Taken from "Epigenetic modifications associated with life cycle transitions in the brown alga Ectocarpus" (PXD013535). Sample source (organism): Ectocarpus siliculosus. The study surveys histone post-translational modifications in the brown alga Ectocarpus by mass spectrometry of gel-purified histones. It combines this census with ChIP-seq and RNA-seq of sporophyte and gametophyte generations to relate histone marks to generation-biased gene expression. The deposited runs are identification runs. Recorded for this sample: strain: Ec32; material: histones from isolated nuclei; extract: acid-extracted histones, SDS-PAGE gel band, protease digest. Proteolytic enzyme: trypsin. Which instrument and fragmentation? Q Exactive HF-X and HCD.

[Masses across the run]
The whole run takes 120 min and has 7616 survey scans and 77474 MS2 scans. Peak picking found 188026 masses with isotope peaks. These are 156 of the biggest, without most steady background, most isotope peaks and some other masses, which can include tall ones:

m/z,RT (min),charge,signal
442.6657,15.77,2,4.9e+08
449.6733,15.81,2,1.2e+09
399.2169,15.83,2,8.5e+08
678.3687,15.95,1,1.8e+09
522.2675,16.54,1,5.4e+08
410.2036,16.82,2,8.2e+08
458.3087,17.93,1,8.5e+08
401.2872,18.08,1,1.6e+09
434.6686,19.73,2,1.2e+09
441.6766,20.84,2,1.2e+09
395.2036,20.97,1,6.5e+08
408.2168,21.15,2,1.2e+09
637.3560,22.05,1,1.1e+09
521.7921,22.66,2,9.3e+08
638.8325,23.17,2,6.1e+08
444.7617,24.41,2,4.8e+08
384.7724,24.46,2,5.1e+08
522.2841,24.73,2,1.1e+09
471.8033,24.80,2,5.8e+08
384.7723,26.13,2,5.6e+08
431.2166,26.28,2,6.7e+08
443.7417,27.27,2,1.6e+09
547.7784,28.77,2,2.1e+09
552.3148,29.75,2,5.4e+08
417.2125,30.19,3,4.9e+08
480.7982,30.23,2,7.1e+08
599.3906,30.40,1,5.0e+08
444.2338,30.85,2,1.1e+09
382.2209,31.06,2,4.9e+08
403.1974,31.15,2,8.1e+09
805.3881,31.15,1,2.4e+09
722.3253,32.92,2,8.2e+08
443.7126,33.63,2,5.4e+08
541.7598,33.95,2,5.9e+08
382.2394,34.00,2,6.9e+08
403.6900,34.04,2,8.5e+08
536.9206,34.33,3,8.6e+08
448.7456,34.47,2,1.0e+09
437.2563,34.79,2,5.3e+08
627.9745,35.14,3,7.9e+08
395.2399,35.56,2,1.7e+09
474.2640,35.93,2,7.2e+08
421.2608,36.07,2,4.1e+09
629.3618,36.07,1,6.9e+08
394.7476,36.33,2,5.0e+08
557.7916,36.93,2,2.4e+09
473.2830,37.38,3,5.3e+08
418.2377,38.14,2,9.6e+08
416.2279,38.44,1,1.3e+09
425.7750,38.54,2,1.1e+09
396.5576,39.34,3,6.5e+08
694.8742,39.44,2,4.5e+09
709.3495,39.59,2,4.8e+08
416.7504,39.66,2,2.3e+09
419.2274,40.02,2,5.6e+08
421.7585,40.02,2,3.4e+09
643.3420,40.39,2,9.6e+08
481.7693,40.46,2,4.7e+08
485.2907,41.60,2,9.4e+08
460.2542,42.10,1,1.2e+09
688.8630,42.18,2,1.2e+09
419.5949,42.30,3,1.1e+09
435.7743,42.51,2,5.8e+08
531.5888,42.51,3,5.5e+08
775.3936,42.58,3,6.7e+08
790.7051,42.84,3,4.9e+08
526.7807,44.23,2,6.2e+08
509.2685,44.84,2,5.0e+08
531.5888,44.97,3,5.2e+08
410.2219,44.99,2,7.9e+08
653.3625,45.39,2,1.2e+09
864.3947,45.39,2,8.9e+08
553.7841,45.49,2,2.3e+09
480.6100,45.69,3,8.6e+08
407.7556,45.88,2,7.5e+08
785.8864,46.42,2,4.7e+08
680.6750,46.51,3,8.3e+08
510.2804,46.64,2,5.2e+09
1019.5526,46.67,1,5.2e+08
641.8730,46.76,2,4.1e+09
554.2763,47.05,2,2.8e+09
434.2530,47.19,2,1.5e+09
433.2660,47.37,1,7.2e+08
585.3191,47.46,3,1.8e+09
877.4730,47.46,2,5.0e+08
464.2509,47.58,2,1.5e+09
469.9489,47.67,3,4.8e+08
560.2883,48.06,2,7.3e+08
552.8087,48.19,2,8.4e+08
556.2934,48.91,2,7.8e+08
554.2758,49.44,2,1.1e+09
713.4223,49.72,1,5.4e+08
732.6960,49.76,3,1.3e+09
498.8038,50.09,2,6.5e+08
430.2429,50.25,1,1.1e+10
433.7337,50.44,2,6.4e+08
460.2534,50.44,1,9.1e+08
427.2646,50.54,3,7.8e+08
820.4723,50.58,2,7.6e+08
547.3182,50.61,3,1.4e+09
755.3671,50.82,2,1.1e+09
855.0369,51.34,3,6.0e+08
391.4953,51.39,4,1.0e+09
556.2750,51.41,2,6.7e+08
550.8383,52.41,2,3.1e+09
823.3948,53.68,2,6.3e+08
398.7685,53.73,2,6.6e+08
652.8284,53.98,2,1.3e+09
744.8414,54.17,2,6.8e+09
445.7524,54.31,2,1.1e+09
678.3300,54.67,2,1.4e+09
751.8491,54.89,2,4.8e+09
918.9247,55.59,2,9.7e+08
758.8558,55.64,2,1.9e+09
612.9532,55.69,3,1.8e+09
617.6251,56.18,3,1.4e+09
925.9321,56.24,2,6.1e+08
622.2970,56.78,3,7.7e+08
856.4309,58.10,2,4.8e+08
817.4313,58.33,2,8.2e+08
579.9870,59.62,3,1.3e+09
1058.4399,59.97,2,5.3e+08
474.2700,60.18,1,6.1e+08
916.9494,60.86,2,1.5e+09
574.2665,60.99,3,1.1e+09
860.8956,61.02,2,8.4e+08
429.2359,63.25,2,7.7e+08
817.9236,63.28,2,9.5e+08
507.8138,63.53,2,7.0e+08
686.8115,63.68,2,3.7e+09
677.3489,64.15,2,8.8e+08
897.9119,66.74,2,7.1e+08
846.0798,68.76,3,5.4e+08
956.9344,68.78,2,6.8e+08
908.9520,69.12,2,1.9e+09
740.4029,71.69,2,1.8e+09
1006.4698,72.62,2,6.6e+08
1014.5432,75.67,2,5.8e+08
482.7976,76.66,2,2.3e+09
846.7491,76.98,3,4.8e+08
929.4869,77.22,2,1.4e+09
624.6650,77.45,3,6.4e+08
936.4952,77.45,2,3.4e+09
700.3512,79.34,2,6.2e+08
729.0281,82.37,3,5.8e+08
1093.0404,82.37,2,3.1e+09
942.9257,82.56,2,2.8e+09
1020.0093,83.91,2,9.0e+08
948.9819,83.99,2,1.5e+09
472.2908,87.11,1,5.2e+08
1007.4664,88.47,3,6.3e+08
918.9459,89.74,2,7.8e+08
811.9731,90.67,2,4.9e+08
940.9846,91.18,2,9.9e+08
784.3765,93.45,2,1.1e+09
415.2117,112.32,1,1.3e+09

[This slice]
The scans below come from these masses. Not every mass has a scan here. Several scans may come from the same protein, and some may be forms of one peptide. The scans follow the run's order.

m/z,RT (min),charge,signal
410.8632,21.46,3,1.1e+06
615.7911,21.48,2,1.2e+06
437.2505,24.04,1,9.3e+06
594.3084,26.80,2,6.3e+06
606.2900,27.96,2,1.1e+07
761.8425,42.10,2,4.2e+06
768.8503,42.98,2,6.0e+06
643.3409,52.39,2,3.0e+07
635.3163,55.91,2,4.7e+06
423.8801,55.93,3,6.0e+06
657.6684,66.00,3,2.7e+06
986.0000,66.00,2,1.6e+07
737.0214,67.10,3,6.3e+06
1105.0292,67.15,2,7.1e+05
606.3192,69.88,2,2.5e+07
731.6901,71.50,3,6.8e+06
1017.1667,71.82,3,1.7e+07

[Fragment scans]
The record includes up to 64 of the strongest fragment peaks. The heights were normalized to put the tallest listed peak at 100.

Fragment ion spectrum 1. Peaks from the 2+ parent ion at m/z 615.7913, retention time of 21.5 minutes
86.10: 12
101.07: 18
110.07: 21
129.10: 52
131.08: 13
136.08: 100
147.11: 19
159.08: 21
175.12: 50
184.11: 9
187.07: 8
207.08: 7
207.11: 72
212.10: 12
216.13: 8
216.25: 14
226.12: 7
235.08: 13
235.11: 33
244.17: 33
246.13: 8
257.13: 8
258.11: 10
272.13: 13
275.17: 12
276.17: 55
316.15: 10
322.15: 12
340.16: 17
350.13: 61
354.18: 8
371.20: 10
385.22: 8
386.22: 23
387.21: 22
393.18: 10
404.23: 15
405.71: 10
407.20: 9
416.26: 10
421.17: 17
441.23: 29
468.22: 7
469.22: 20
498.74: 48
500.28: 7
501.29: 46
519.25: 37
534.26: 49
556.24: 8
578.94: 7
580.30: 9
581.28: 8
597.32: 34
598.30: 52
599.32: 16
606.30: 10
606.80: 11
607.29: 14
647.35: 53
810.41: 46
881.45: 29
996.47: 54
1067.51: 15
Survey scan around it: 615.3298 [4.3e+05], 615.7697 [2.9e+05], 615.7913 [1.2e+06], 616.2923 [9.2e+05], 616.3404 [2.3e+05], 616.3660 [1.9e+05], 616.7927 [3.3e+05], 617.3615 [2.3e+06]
Assignments:
136.08	immonium Y
159.08	internal AD-CO
175.12	y1+
187.07	internal AD
207.11	a2+
235.11	b2+
258.11	internal ADA
276.17	y2+
350.13	b3+
393.18	a4+
405.71	y6++
421.17	b4+
441.23	y7++
498.74	y8++
519.25	y4+
534.26	y9++
647.35	y5+
810.41	y6+
881.45	y7+
996.47	y8+
1067.51	y9+
Possible peptides:
1. YADAYKNETR | almost certain
Protein: Oxidoreductase, NAD-binding, myo-inositol 2-dehydrogenase (Esi_0110_0059, D7FHR9)

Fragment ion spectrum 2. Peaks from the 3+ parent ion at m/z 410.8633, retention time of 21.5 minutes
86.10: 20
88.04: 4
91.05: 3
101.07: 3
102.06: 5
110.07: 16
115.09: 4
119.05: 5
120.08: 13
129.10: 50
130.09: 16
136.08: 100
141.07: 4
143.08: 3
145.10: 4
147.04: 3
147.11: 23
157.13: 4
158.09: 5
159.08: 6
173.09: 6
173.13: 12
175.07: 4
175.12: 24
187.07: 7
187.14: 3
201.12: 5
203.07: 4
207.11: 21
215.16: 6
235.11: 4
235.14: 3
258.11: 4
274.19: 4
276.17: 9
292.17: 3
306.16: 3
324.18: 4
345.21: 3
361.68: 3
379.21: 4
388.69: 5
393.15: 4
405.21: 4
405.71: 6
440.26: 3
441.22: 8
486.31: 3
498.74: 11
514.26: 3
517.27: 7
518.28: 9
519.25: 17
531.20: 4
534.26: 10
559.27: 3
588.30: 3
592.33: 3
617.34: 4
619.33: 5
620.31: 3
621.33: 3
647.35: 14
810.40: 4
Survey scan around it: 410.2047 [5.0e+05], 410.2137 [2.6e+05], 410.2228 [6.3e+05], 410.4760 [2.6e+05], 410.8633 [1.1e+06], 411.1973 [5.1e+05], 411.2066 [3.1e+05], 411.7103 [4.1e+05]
The same neutral mass as scan 1, in a different charge state and at about the same time. The peaks in common include that scan's y2+, y4+, y5+, y6+, y6++, y7++, y8++ and y9++.
Assignments:
88.04	immonium D
102.06	immonium E
136.08	immonium Y
158.09	y1-NH3+
159.08	internal AD-CO
175.12	y1+
187.07	internal AD
207.11	a2+
235.11	b2+
258.11	internal ADA
276.17	y2+
292.17	internal YK
324.18	y5++
405.21	y3+
405.71	y6++
441.22	y7++
498.74	y8++
519.25	y4+
534.26	y9++
647.35	y5+
810.40	y6+
Possible peptides:
1. YADAYKNETR | almost certain
Protein: Oxidoreductase, NAD-binding, myo-inositol 2-dehydrogenase (Esi_0110_0059, D7FHR9)

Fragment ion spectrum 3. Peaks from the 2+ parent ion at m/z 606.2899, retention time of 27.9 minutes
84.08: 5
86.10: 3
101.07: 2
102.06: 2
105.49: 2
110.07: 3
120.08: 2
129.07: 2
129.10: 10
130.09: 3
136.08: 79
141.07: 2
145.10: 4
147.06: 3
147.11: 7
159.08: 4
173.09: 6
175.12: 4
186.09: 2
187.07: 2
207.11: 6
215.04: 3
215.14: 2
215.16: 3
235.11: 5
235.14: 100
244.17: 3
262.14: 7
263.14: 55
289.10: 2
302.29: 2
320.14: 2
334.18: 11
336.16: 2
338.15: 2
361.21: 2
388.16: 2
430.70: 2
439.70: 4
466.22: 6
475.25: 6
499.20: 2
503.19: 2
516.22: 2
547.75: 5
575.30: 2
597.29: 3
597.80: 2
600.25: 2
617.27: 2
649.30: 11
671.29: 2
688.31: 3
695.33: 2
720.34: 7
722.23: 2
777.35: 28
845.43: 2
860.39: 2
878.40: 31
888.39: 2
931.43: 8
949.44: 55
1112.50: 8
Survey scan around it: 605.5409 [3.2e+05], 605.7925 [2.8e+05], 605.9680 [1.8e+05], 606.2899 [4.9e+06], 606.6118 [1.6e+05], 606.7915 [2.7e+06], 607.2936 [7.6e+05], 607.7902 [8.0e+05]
Assignments:
84.08	immonium K-NH3
101.07	internal GA-CO
129.07	internal GA
129.10	y1-H2O+
130.09	y1-NH3+
136.08	immonium Y
141.07	internal TG-H2O
145.10	internal AT-CO
147.11	y1+
159.08	internal TG
173.09	internal AT
207.11	internal YA-CO
235.11	internal YA
235.14	a2+
262.14	y2+
263.14	b2+
289.10	internal C[Propionamide]N
334.18	b3+
336.16	internal YAT
361.21	y3+
388.16	internal C[Propionamide]NV
430.70	y8-H2O++
439.70	y8++
466.22	y9-H2O++
475.25	y4+
503.19	internal C[Propionamide]NVD
547.75	y10-H2O++
597.29	prec-H2O++
649.30	y5+
720.34	y6+
777.35	y7+
860.39	y8-H2O+
878.40	y8+
931.43	y9-H2O+
949.44	y9+
1112.50	y10+
Possible peptides:
1. VYATGAC[Propionamide]NVDK | highly likely
Protein: Oxidoreductase, NAD-binding, myo-inositol 2-dehydrogenase (Esi_0110_0059, D7FHR9)

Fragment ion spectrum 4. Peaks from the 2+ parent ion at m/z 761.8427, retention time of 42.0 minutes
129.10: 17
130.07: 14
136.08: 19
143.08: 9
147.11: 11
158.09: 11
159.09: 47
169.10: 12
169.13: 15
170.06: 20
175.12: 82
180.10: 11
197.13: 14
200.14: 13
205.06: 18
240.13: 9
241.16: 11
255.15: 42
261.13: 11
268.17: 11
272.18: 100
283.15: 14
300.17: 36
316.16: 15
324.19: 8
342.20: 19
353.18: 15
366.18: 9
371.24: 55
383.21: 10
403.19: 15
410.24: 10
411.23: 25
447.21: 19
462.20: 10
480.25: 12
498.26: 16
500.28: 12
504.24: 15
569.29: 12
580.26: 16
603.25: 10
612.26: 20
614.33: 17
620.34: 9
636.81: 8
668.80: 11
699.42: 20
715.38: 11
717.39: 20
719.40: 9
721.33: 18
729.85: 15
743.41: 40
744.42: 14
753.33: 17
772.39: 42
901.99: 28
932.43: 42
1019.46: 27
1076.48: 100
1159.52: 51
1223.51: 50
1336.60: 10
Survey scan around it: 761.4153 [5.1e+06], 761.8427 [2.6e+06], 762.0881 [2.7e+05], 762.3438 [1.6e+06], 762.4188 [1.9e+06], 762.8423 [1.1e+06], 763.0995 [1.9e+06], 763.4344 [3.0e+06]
Assignments:
158.09	y1-NH3+
159.09	immonium W
169.13	internal PV-CO
175.12	y1+
197.13	internal PV
205.06	internal M[Oxidation]G
261.13	internal LM[Oxidation]
272.18	a2+
300.17	b2+
371.24	y3+
383.21	b3-CH4SO+
447.21	b3+
500.28	y4+
580.26	y11-CH4SO++
603.25	y11-H2O++
612.26	y11++
614.33	y5+
636.81	y12-CH4SO++
668.80	y12++
715.38	y6+
729.85	prec-CH4SO++
753.33	prec-NH3++
772.39	y7+
932.43	y8+
1019.46	y9+
1076.48	y10+
1159.52	y11-CH4SO+
1223.51	y11+
1336.60	y12+
Possible peptides:
1. WLM[Oxidation]GSC[Carbamidomethyl]GTNEPVR | almost certain
Protein: Oxidoreductase, NAD-binding, myo-inositol 2-dehydrogenase (Esi_0110_0059, D7FHR9)

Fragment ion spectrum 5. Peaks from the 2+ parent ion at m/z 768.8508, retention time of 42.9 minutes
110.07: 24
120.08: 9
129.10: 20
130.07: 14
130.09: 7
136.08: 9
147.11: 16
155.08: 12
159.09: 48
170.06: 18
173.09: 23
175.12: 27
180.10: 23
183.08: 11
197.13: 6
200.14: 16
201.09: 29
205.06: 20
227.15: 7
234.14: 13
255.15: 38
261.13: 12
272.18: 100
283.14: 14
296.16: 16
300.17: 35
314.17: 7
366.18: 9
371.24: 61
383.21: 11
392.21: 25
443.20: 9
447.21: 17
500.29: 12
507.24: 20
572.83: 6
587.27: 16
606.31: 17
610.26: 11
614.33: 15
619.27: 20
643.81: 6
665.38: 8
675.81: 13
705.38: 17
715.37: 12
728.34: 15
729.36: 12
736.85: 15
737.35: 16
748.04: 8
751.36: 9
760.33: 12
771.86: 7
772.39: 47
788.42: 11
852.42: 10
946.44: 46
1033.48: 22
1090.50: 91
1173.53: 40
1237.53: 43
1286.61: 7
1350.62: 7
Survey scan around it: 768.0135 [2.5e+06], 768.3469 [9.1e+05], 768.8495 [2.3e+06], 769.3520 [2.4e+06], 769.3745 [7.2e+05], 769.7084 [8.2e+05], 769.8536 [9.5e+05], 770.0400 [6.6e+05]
Compared with scan 4, this peptide measures about 14.02 Da heavier. The peaks in common include that scan's b2+, b3+, y1+, y3+, y4+, y5+, y6+ and y7+. Shifted by that mass, divided by the ion's charge: scan 4's y8+ to 946.44, y9+ to 1033.48, y10+ to 1090.50, y11+ to 1237.53, y11++ to 619.27.
Assignments:
159.09	immonium W
175.12	y1+
197.13	internal PV
205.06	internal M[Oxidation]G
261.13	internal LM[Oxidation]
272.18	a2+
300.17	b2+
371.24	y3+
383.21	b3-CH4SO+
447.21	b3+
500.29	y4+
587.27	y11-CH4SO++
610.26	y11-H2O++
614.33	y5+
619.27	y11++
643.81	y12-CH4SO++
675.81	y12++
715.37	y6+
736.85	prec-CH4SO++
737.35	prec-CH4SO++ iso1
760.33	prec-NH3++
772.39	y7+
946.44	y8+
1033.48	y9+
1090.50	y10+
1173.53	y11-CH4SO+
1237.53	y11+
1286.61	y12-CH4SO+
1350.62	y12+
Possible peptides:
1. WLM[Oxidation]GSC[Propionamide]GTNEPVR | highly likely
Protein: Oxidoreductase, NAD-binding, myo-inositol 2-dehydrogenase (Esi_0110_0059, D7FHR9)

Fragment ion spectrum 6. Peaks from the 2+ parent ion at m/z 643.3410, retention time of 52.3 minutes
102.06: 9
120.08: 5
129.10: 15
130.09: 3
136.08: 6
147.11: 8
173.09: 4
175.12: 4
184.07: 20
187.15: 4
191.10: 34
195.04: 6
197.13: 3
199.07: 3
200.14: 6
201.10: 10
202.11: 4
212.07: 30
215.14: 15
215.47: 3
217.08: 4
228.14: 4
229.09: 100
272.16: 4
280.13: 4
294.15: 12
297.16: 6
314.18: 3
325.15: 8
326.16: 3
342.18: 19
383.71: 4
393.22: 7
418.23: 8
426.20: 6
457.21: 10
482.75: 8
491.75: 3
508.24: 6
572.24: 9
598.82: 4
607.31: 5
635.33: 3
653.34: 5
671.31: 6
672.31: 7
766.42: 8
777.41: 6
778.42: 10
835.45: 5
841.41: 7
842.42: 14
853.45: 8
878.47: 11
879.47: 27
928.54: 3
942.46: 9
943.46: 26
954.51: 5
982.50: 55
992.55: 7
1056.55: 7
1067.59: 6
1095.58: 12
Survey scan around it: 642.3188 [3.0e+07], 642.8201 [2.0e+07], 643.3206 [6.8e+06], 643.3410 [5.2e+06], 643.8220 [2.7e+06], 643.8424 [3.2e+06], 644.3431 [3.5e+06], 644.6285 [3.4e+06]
Assignments:
102.06	a1+
173.09	y2-H2O+
191.10	y2+
383.71	b7++
418.23	b8-H2O++
482.75	b9-H2O++
491.75	b9++
598.82	b11++
635.33	b6-H2O+
653.34	b6+
766.42	b7+
835.45	b8-H2O+
853.45	b8+
982.50	b9+
1067.59	a10+
1095.58	b10+
Possible peptides:
1. EGRPVNLSEITA | highly likely
Protein: Oxidoreductase, NAD-binding, myo-inositol 2-dehydrogenase (Esi_0110_0059, D7FHR9)
Probable second peptide in the scan: NNITGLVDYM[Oxidation]K, 2+, precursor 642.32. Ions: y1+ 147.11, b2+ 229.09, y2+ 294.15, b3+ 342.18, y3+ 457.21, y4+ 572.24, y5+ 671.31, y7+ 841.41, y8+ 942.46

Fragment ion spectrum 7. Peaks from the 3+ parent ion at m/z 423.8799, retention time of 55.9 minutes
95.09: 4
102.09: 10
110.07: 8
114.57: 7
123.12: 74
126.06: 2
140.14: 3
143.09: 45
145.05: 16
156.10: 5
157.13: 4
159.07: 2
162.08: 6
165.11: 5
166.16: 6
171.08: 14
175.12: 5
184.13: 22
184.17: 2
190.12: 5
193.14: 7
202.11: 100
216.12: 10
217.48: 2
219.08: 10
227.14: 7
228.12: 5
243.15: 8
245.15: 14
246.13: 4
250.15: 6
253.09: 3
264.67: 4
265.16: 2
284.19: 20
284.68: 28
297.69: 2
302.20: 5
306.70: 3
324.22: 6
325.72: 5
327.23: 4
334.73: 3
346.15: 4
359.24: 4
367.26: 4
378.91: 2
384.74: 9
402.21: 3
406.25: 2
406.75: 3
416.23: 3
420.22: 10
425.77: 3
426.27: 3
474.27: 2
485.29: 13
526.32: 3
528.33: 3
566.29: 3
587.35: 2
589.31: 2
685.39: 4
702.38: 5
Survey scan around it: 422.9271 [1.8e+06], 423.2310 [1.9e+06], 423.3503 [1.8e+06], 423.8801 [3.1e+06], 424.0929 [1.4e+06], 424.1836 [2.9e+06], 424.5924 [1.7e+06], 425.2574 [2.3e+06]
Assignments:
110.07	immonium H
175.12	y1+
219.08	a2+
359.24	y3+
420.22	y7++
474.27	y4+
587.35	y5+
702.38	y6+
Possible peptides:
1. DMAIHDLDIAR | highly likely
Protein: Oxidoreductase, NAD-binding, myo-inositol 2-dehydrogenase (Esi_0110_0059, D7FHR9)

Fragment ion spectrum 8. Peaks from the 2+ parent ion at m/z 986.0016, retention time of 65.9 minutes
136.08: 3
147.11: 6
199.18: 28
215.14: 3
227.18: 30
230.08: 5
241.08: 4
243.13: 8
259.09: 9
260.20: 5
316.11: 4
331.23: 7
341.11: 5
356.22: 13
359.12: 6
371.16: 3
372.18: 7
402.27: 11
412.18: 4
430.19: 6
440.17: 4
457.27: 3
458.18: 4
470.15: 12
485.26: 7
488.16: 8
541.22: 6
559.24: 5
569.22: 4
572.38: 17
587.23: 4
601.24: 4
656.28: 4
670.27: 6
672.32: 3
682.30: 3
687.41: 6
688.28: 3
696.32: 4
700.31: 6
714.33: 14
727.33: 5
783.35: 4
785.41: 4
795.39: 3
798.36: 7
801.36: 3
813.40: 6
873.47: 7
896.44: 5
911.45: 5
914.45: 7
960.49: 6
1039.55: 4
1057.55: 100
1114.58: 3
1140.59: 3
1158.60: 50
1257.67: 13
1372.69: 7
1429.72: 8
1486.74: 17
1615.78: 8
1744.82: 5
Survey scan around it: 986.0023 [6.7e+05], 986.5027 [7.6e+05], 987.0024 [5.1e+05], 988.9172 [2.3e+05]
Assignments:
147.11	y1+
199.18	a2+
215.14	internal LE-CO
227.18	b2+
230.08	internal GGD
241.08	internal EE-H2O
243.13	internal LE
259.09	internal EE
260.20	y2+
316.11	internal EEG
331.23	y3+
356.22	b3+
359.12	internal EGGD
371.16	internal PSGE
372.18	internal LEE
402.27	y4+
457.27	a4+
485.26	b4+
572.38	y6+
687.41	y7+
696.32	b7-H2O+
714.33	b7+
785.41	a8+
795.39	b8-H2O+
813.40	b8+
873.47	y9+
896.44	b9-H2O+
914.45	b9+
960.49	y10+
1039.55	y11-H2O+
1057.55	y11+
1140.59	y12-H2O+
1158.60	y12+
1257.67	y13+
1372.69	y14+
1429.72	y15+
1486.74	y16+
1615.78	y17+
1744.82	y18+
Possible peptides:
1. ILEEGGDVTPSGEDGLAALK | almost certain
Protein: Oxidoreductase, NAD-binding, myo-inositol 2-dehydrogenase (Esi_0110_0059, D7FHR9)

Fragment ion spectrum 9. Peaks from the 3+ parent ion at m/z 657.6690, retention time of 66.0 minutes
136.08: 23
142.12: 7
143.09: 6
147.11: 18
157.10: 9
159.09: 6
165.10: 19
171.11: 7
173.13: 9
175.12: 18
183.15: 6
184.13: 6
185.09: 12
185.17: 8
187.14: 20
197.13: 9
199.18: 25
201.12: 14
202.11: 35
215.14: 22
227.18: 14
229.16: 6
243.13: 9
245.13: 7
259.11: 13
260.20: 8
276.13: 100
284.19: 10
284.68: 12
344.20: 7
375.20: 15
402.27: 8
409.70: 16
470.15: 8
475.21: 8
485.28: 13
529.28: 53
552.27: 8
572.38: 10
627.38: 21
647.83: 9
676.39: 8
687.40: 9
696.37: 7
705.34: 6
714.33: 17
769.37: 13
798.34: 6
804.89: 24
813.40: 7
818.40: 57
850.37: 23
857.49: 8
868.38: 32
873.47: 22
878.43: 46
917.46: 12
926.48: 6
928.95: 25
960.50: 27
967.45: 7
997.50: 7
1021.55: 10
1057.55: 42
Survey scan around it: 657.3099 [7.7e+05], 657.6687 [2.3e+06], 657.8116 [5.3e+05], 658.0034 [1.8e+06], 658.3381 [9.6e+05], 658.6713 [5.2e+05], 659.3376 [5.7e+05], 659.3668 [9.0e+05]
Same neutral mass as scan 8, at another charge and at about the same time. The peaks in common include that scan's y1+, y2+, y4+, y6+, y7+, y9+, y10+ and y11+.
Assignments:
147.11	y1+
199.18	a2+
227.18	b2+
260.20	y2+
402.27	y4+
529.28	y11++
572.38	y6+
687.40	y7+
714.33	b7+
813.40	b8+
873.47	y9+
960.50	y10+
1057.55	y11+
Possible peptides:
1. ILEEGGDVTPSGEDGLAALK | almost certain
Protein: Oxidoreductase, NAD-binding, myo-inositol 2-dehydrogenase (Esi_0110_0059, D7FHR9)

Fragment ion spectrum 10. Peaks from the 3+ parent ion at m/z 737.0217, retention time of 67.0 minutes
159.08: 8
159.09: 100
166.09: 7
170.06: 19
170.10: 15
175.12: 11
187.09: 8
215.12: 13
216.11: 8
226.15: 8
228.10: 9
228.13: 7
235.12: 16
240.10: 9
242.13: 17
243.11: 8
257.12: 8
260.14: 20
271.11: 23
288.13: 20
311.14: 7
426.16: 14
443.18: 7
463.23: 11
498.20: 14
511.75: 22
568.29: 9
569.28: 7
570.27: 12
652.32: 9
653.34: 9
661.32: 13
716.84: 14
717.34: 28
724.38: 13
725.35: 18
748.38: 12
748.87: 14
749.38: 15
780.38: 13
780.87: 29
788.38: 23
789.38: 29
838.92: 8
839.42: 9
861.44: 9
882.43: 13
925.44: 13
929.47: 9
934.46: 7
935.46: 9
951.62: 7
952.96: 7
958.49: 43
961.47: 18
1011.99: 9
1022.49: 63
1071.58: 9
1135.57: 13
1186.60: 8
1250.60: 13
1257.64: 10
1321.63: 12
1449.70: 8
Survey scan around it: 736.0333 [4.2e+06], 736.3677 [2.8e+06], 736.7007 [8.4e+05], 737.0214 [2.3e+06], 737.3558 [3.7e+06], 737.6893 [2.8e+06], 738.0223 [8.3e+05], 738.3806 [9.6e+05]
Assignments:
159.08	internal TG
159.09	immonium W
175.12	y1+
228.13	internal VQ
235.12	internal PH
257.12	internal QQ
260.14	a2+
288.13	b2+
463.23	internal DLPH
511.75	y8++
568.29	y9++
570.27	y4+
652.32	y11-H2O++
653.34	y5-CH4SO+
661.32	y11++
716.84	y12-NH3++
717.34	y5+
724.38	y6-CH4SO+
725.35	y12++
780.38	y13-H2O++
780.87	y13-NH3++
788.38	y6+
789.38	y13++
838.92	y14++
839.42	y14++ iso1
861.44	y7-CH4SO+
882.43	y15++
925.44	y7+
929.47	y17-CH4SO++
952.96	y17-NH3++
958.49	y8-CH4SO+
961.47	y17++
1011.99	y18++
1022.49	y8+
1071.58	y9-CH4SO+
1135.57	y9+
1186.60	y10-CH4SO+
1250.60	y10+
1257.64	y11-CH4SO+
1321.63	y11+
1449.70	y12+
Possible peptides:
1. WTGTSVQQADLPHAFFM[Oxidation]TR | almost certain
Protein: Oxidoreductase, NAD-binding, myo-inositol 2-dehydrogenase (Esi_0110_0059, D7FHR9)

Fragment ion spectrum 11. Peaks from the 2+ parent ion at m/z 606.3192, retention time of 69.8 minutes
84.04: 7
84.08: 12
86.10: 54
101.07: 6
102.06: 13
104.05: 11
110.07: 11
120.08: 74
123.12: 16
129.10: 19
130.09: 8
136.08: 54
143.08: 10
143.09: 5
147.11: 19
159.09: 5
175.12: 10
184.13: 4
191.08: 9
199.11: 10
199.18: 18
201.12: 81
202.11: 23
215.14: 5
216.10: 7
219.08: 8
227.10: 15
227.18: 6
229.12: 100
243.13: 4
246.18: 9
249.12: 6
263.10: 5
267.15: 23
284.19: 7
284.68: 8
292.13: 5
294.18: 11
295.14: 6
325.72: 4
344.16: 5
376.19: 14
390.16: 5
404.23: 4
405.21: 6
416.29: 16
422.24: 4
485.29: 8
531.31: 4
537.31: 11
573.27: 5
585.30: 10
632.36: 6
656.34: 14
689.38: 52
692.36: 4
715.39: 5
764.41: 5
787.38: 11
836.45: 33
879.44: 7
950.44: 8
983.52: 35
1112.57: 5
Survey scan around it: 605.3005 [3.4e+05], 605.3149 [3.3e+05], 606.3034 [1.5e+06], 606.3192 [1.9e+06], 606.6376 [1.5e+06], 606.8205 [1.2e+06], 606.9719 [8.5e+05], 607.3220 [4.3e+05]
Assignments:
84.04	immonium E-H2O
84.08	immonium K-NH3
86.10	immonium L/I
102.06	immonium E
120.08	immonium F
129.10	y1-H2O+
130.09	y1-NH3+
147.11	y1+
201.12	a2+
229.12	b2+
246.18	y2+
267.15	internal FF-CO
295.14	internal FF
376.19	b3+
416.29	y4+
531.31	y5+
632.36	y6+
689.38	y7+
836.45	y8+
983.52	y9+
1112.57	y10+
Possible peptides:
1. VEFFGTDGLVK | almost certain
Protein: Oxidoreductase, NAD-binding, myo-inositol 2-dehydrogenase (Esi_0110_0059, D7FHR9)
Probable second peptide in the scan: LINTGAAPEYMAYQFK, 3+, precursor 606.30. Ions: b2+ 227.18, y2+ 294.18, y3+ 422.24, y4+ 585.30, y5+ 656.34, y6+ 787.38, y7+ 950.44

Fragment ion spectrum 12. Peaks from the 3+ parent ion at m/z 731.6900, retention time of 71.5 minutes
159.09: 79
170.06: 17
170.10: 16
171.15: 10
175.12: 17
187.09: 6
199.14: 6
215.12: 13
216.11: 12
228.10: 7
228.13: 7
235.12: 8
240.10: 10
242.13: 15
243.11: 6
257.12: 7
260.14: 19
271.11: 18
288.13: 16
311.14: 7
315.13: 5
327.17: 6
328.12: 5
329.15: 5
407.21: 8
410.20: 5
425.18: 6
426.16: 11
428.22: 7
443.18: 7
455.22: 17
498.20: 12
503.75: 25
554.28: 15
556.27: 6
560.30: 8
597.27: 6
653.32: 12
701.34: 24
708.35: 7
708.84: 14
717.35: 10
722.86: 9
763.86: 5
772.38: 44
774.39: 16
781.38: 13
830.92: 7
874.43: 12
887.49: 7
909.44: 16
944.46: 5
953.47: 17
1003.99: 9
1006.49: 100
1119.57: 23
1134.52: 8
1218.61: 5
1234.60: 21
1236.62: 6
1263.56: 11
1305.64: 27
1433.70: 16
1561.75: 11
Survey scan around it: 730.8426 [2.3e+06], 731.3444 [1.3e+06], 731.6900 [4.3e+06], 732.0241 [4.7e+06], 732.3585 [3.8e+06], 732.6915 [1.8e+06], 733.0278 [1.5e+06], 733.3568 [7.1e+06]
Relative to scan 10, the neutral mass is about 16.00 Da lighter. Shared peaks include that scan's b2+ and y1+. Shifted by that mass: that scan's y4+ to 554.28, y5+ to 701.34, y6+ to 772.38, y7+ to 909.44, y8+ to 1006.49.
Assignments:
159.09	immonium W
175.12	y1+
228.13	internal VQ
235.12	internal PH
257.12	internal QQ
260.14	a2+
288.13	b2+
315.13	internal QAD
407.21	y3+
428.22	internal QADL
455.22	y7++
503.75	y8++
554.28	y4+
560.30	y9++
653.32	y11++
701.34	y5+
708.35	y12-H2O++
708.84	y12-NH3++
717.35	y12++
772.38	y6+
781.38	y13++
830.92	y14++
874.43	y15++
909.44	y7+
944.46	y17-H2O++
953.47	y17++
1003.99	y18++
1006.49	y8+
1119.57	y9+
1234.60	y10+
1305.64	y11+
1433.70	y12+
1561.75	y13+
Possible peptides:
1. WTGTSVQQADLPHAFFMTR | almost certain
Protein: Oxidoreductase, NAD-binding, myo-inositol 2-dehydrogenase (Esi_0110_0059, D7FHR9)

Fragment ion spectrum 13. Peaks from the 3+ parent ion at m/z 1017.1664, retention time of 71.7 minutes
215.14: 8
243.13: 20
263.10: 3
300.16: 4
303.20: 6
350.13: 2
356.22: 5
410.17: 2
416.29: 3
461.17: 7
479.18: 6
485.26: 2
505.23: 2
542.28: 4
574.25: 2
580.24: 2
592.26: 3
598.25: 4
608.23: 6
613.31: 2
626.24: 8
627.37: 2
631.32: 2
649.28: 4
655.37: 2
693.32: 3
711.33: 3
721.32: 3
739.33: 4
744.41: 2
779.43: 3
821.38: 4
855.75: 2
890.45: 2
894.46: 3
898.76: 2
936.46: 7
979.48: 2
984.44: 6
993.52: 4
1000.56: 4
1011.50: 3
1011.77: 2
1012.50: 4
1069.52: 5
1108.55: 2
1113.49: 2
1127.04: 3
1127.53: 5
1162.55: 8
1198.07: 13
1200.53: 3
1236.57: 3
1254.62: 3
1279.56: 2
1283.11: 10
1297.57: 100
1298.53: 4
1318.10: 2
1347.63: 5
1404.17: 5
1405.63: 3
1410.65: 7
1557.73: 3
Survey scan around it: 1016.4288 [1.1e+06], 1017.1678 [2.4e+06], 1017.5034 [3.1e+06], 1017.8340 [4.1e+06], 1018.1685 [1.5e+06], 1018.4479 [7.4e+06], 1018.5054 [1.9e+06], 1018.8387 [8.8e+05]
Assignments:
356.22	b3+
485.26	b4+
542.28	b5+
613.31	y11++
898.76	y27+++
979.48	y29+++
1011.50	b10+
1069.52	b22-NH3++
1254.62	y25++
1279.56	b26-NH3++
1283.11	y26++
1347.63	y27++
Possible peptides:
1. ILEEGGDVTPSGEDGLAALKMAMACDKSLK | about even
Protein: Oxidoreductase, NAD-binding, myo-inositol 2-dehydrogenase (Esi_0110_0059, D7FHR9), if the peptide is right

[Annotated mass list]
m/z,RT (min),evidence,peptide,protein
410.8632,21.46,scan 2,YADAYKNETR,"Oxidoreductase, NAD-binding, myo-inositol 2-dehydrogenase (D7FHR9)"
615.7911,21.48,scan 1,YADAYKNETR,"Oxidoreductase, NAD-binding, myo-inositol 2-dehydrogenase (D7FHR9)"
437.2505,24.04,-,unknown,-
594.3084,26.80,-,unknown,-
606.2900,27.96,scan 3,VYATGAC[Propionamide]NVDK,"Oxidoreductase, NAD-binding, myo-inositol 2-dehydrogenase (D7FHR9)"
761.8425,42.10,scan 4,WLM[Oxidation]GSC[Carbamidomethyl]GTNEPVR,"Oxidoreductase, NAD-binding, myo-inositol 2-dehydrogenase (D7FHR9)"
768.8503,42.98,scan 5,WLM[Oxidation]GSC[Propionamide]GTNEPVR,"Oxidoreductase, NAD-binding, myo-inositol 2-dehydrogenase (D7FHR9)"
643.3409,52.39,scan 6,EGRPVNLSEITA,"Oxidoreductase, NAD-binding, myo-inositol 2-dehydrogenase (D7FHR9)"
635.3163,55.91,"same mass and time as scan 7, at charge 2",DMAIHDLDIAR,"Oxidoreductase, NAD-binding, myo-inositol 2-dehydrogenase (D7FHR9)"
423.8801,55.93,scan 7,DMAIHDLDIAR,"Oxidoreductase, NAD-binding, myo-inositol 2-dehydrogenase (D7FHR9)"
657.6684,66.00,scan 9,ILEEGGDVTPSGEDGLAALK,"Oxidoreductase, NAD-binding, myo-inositol 2-dehydrogenase (D7FHR9)"
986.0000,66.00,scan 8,ILEEGGDVTPSGEDGLAALK,"Oxidoreductase, NAD-binding, myo-inositol 2-dehydrogenase (D7FHR9)"
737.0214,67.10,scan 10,WTGTSVQQADLPHAFFM[Oxidation]TR,"Oxidoreductase, NAD-binding, myo-inositol 2-dehydrogenase (D7FHR9)"
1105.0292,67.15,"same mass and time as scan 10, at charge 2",WTGTSVQQADLPHAFFM[Oxidation]TR,"Oxidoreductase, NAD-binding, myo-inositol 2-dehydrogenase (D7FHR9)"
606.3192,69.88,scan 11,VEFFGTDGLVK,"Oxidoreductase, NAD-binding, myo-inositol 2-dehydrogenase (D7FHR9)"
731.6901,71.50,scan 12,WTGTSVQQADLPHAFFMTR,"Oxidoreductase, NAD-binding, myo-inositol 2-dehydrogenase (D7FHR9)"
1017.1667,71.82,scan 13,ILEEGGDVTPSGEDGLAALKMAMACDKSLK (uncertain),"Oxidoreductase, NAD-binding, myo-inositol 2-dehydrogenase (D7FHR9), if the peptide is right"

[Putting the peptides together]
- Scans 1, 2, 3, 4, 5, 6, 7, 8, 9, 10, 11 and 12: 8 peptides of Oxidoreductase, NAD-binding, myo-inositol 2-dehydrogenase (Esi_0110_0059, D7FHR9). These scans cover residues 196-230, 275-285, 297-325, 330-349 and 360-371 of its 371 residues. Scan 13 may belong here too.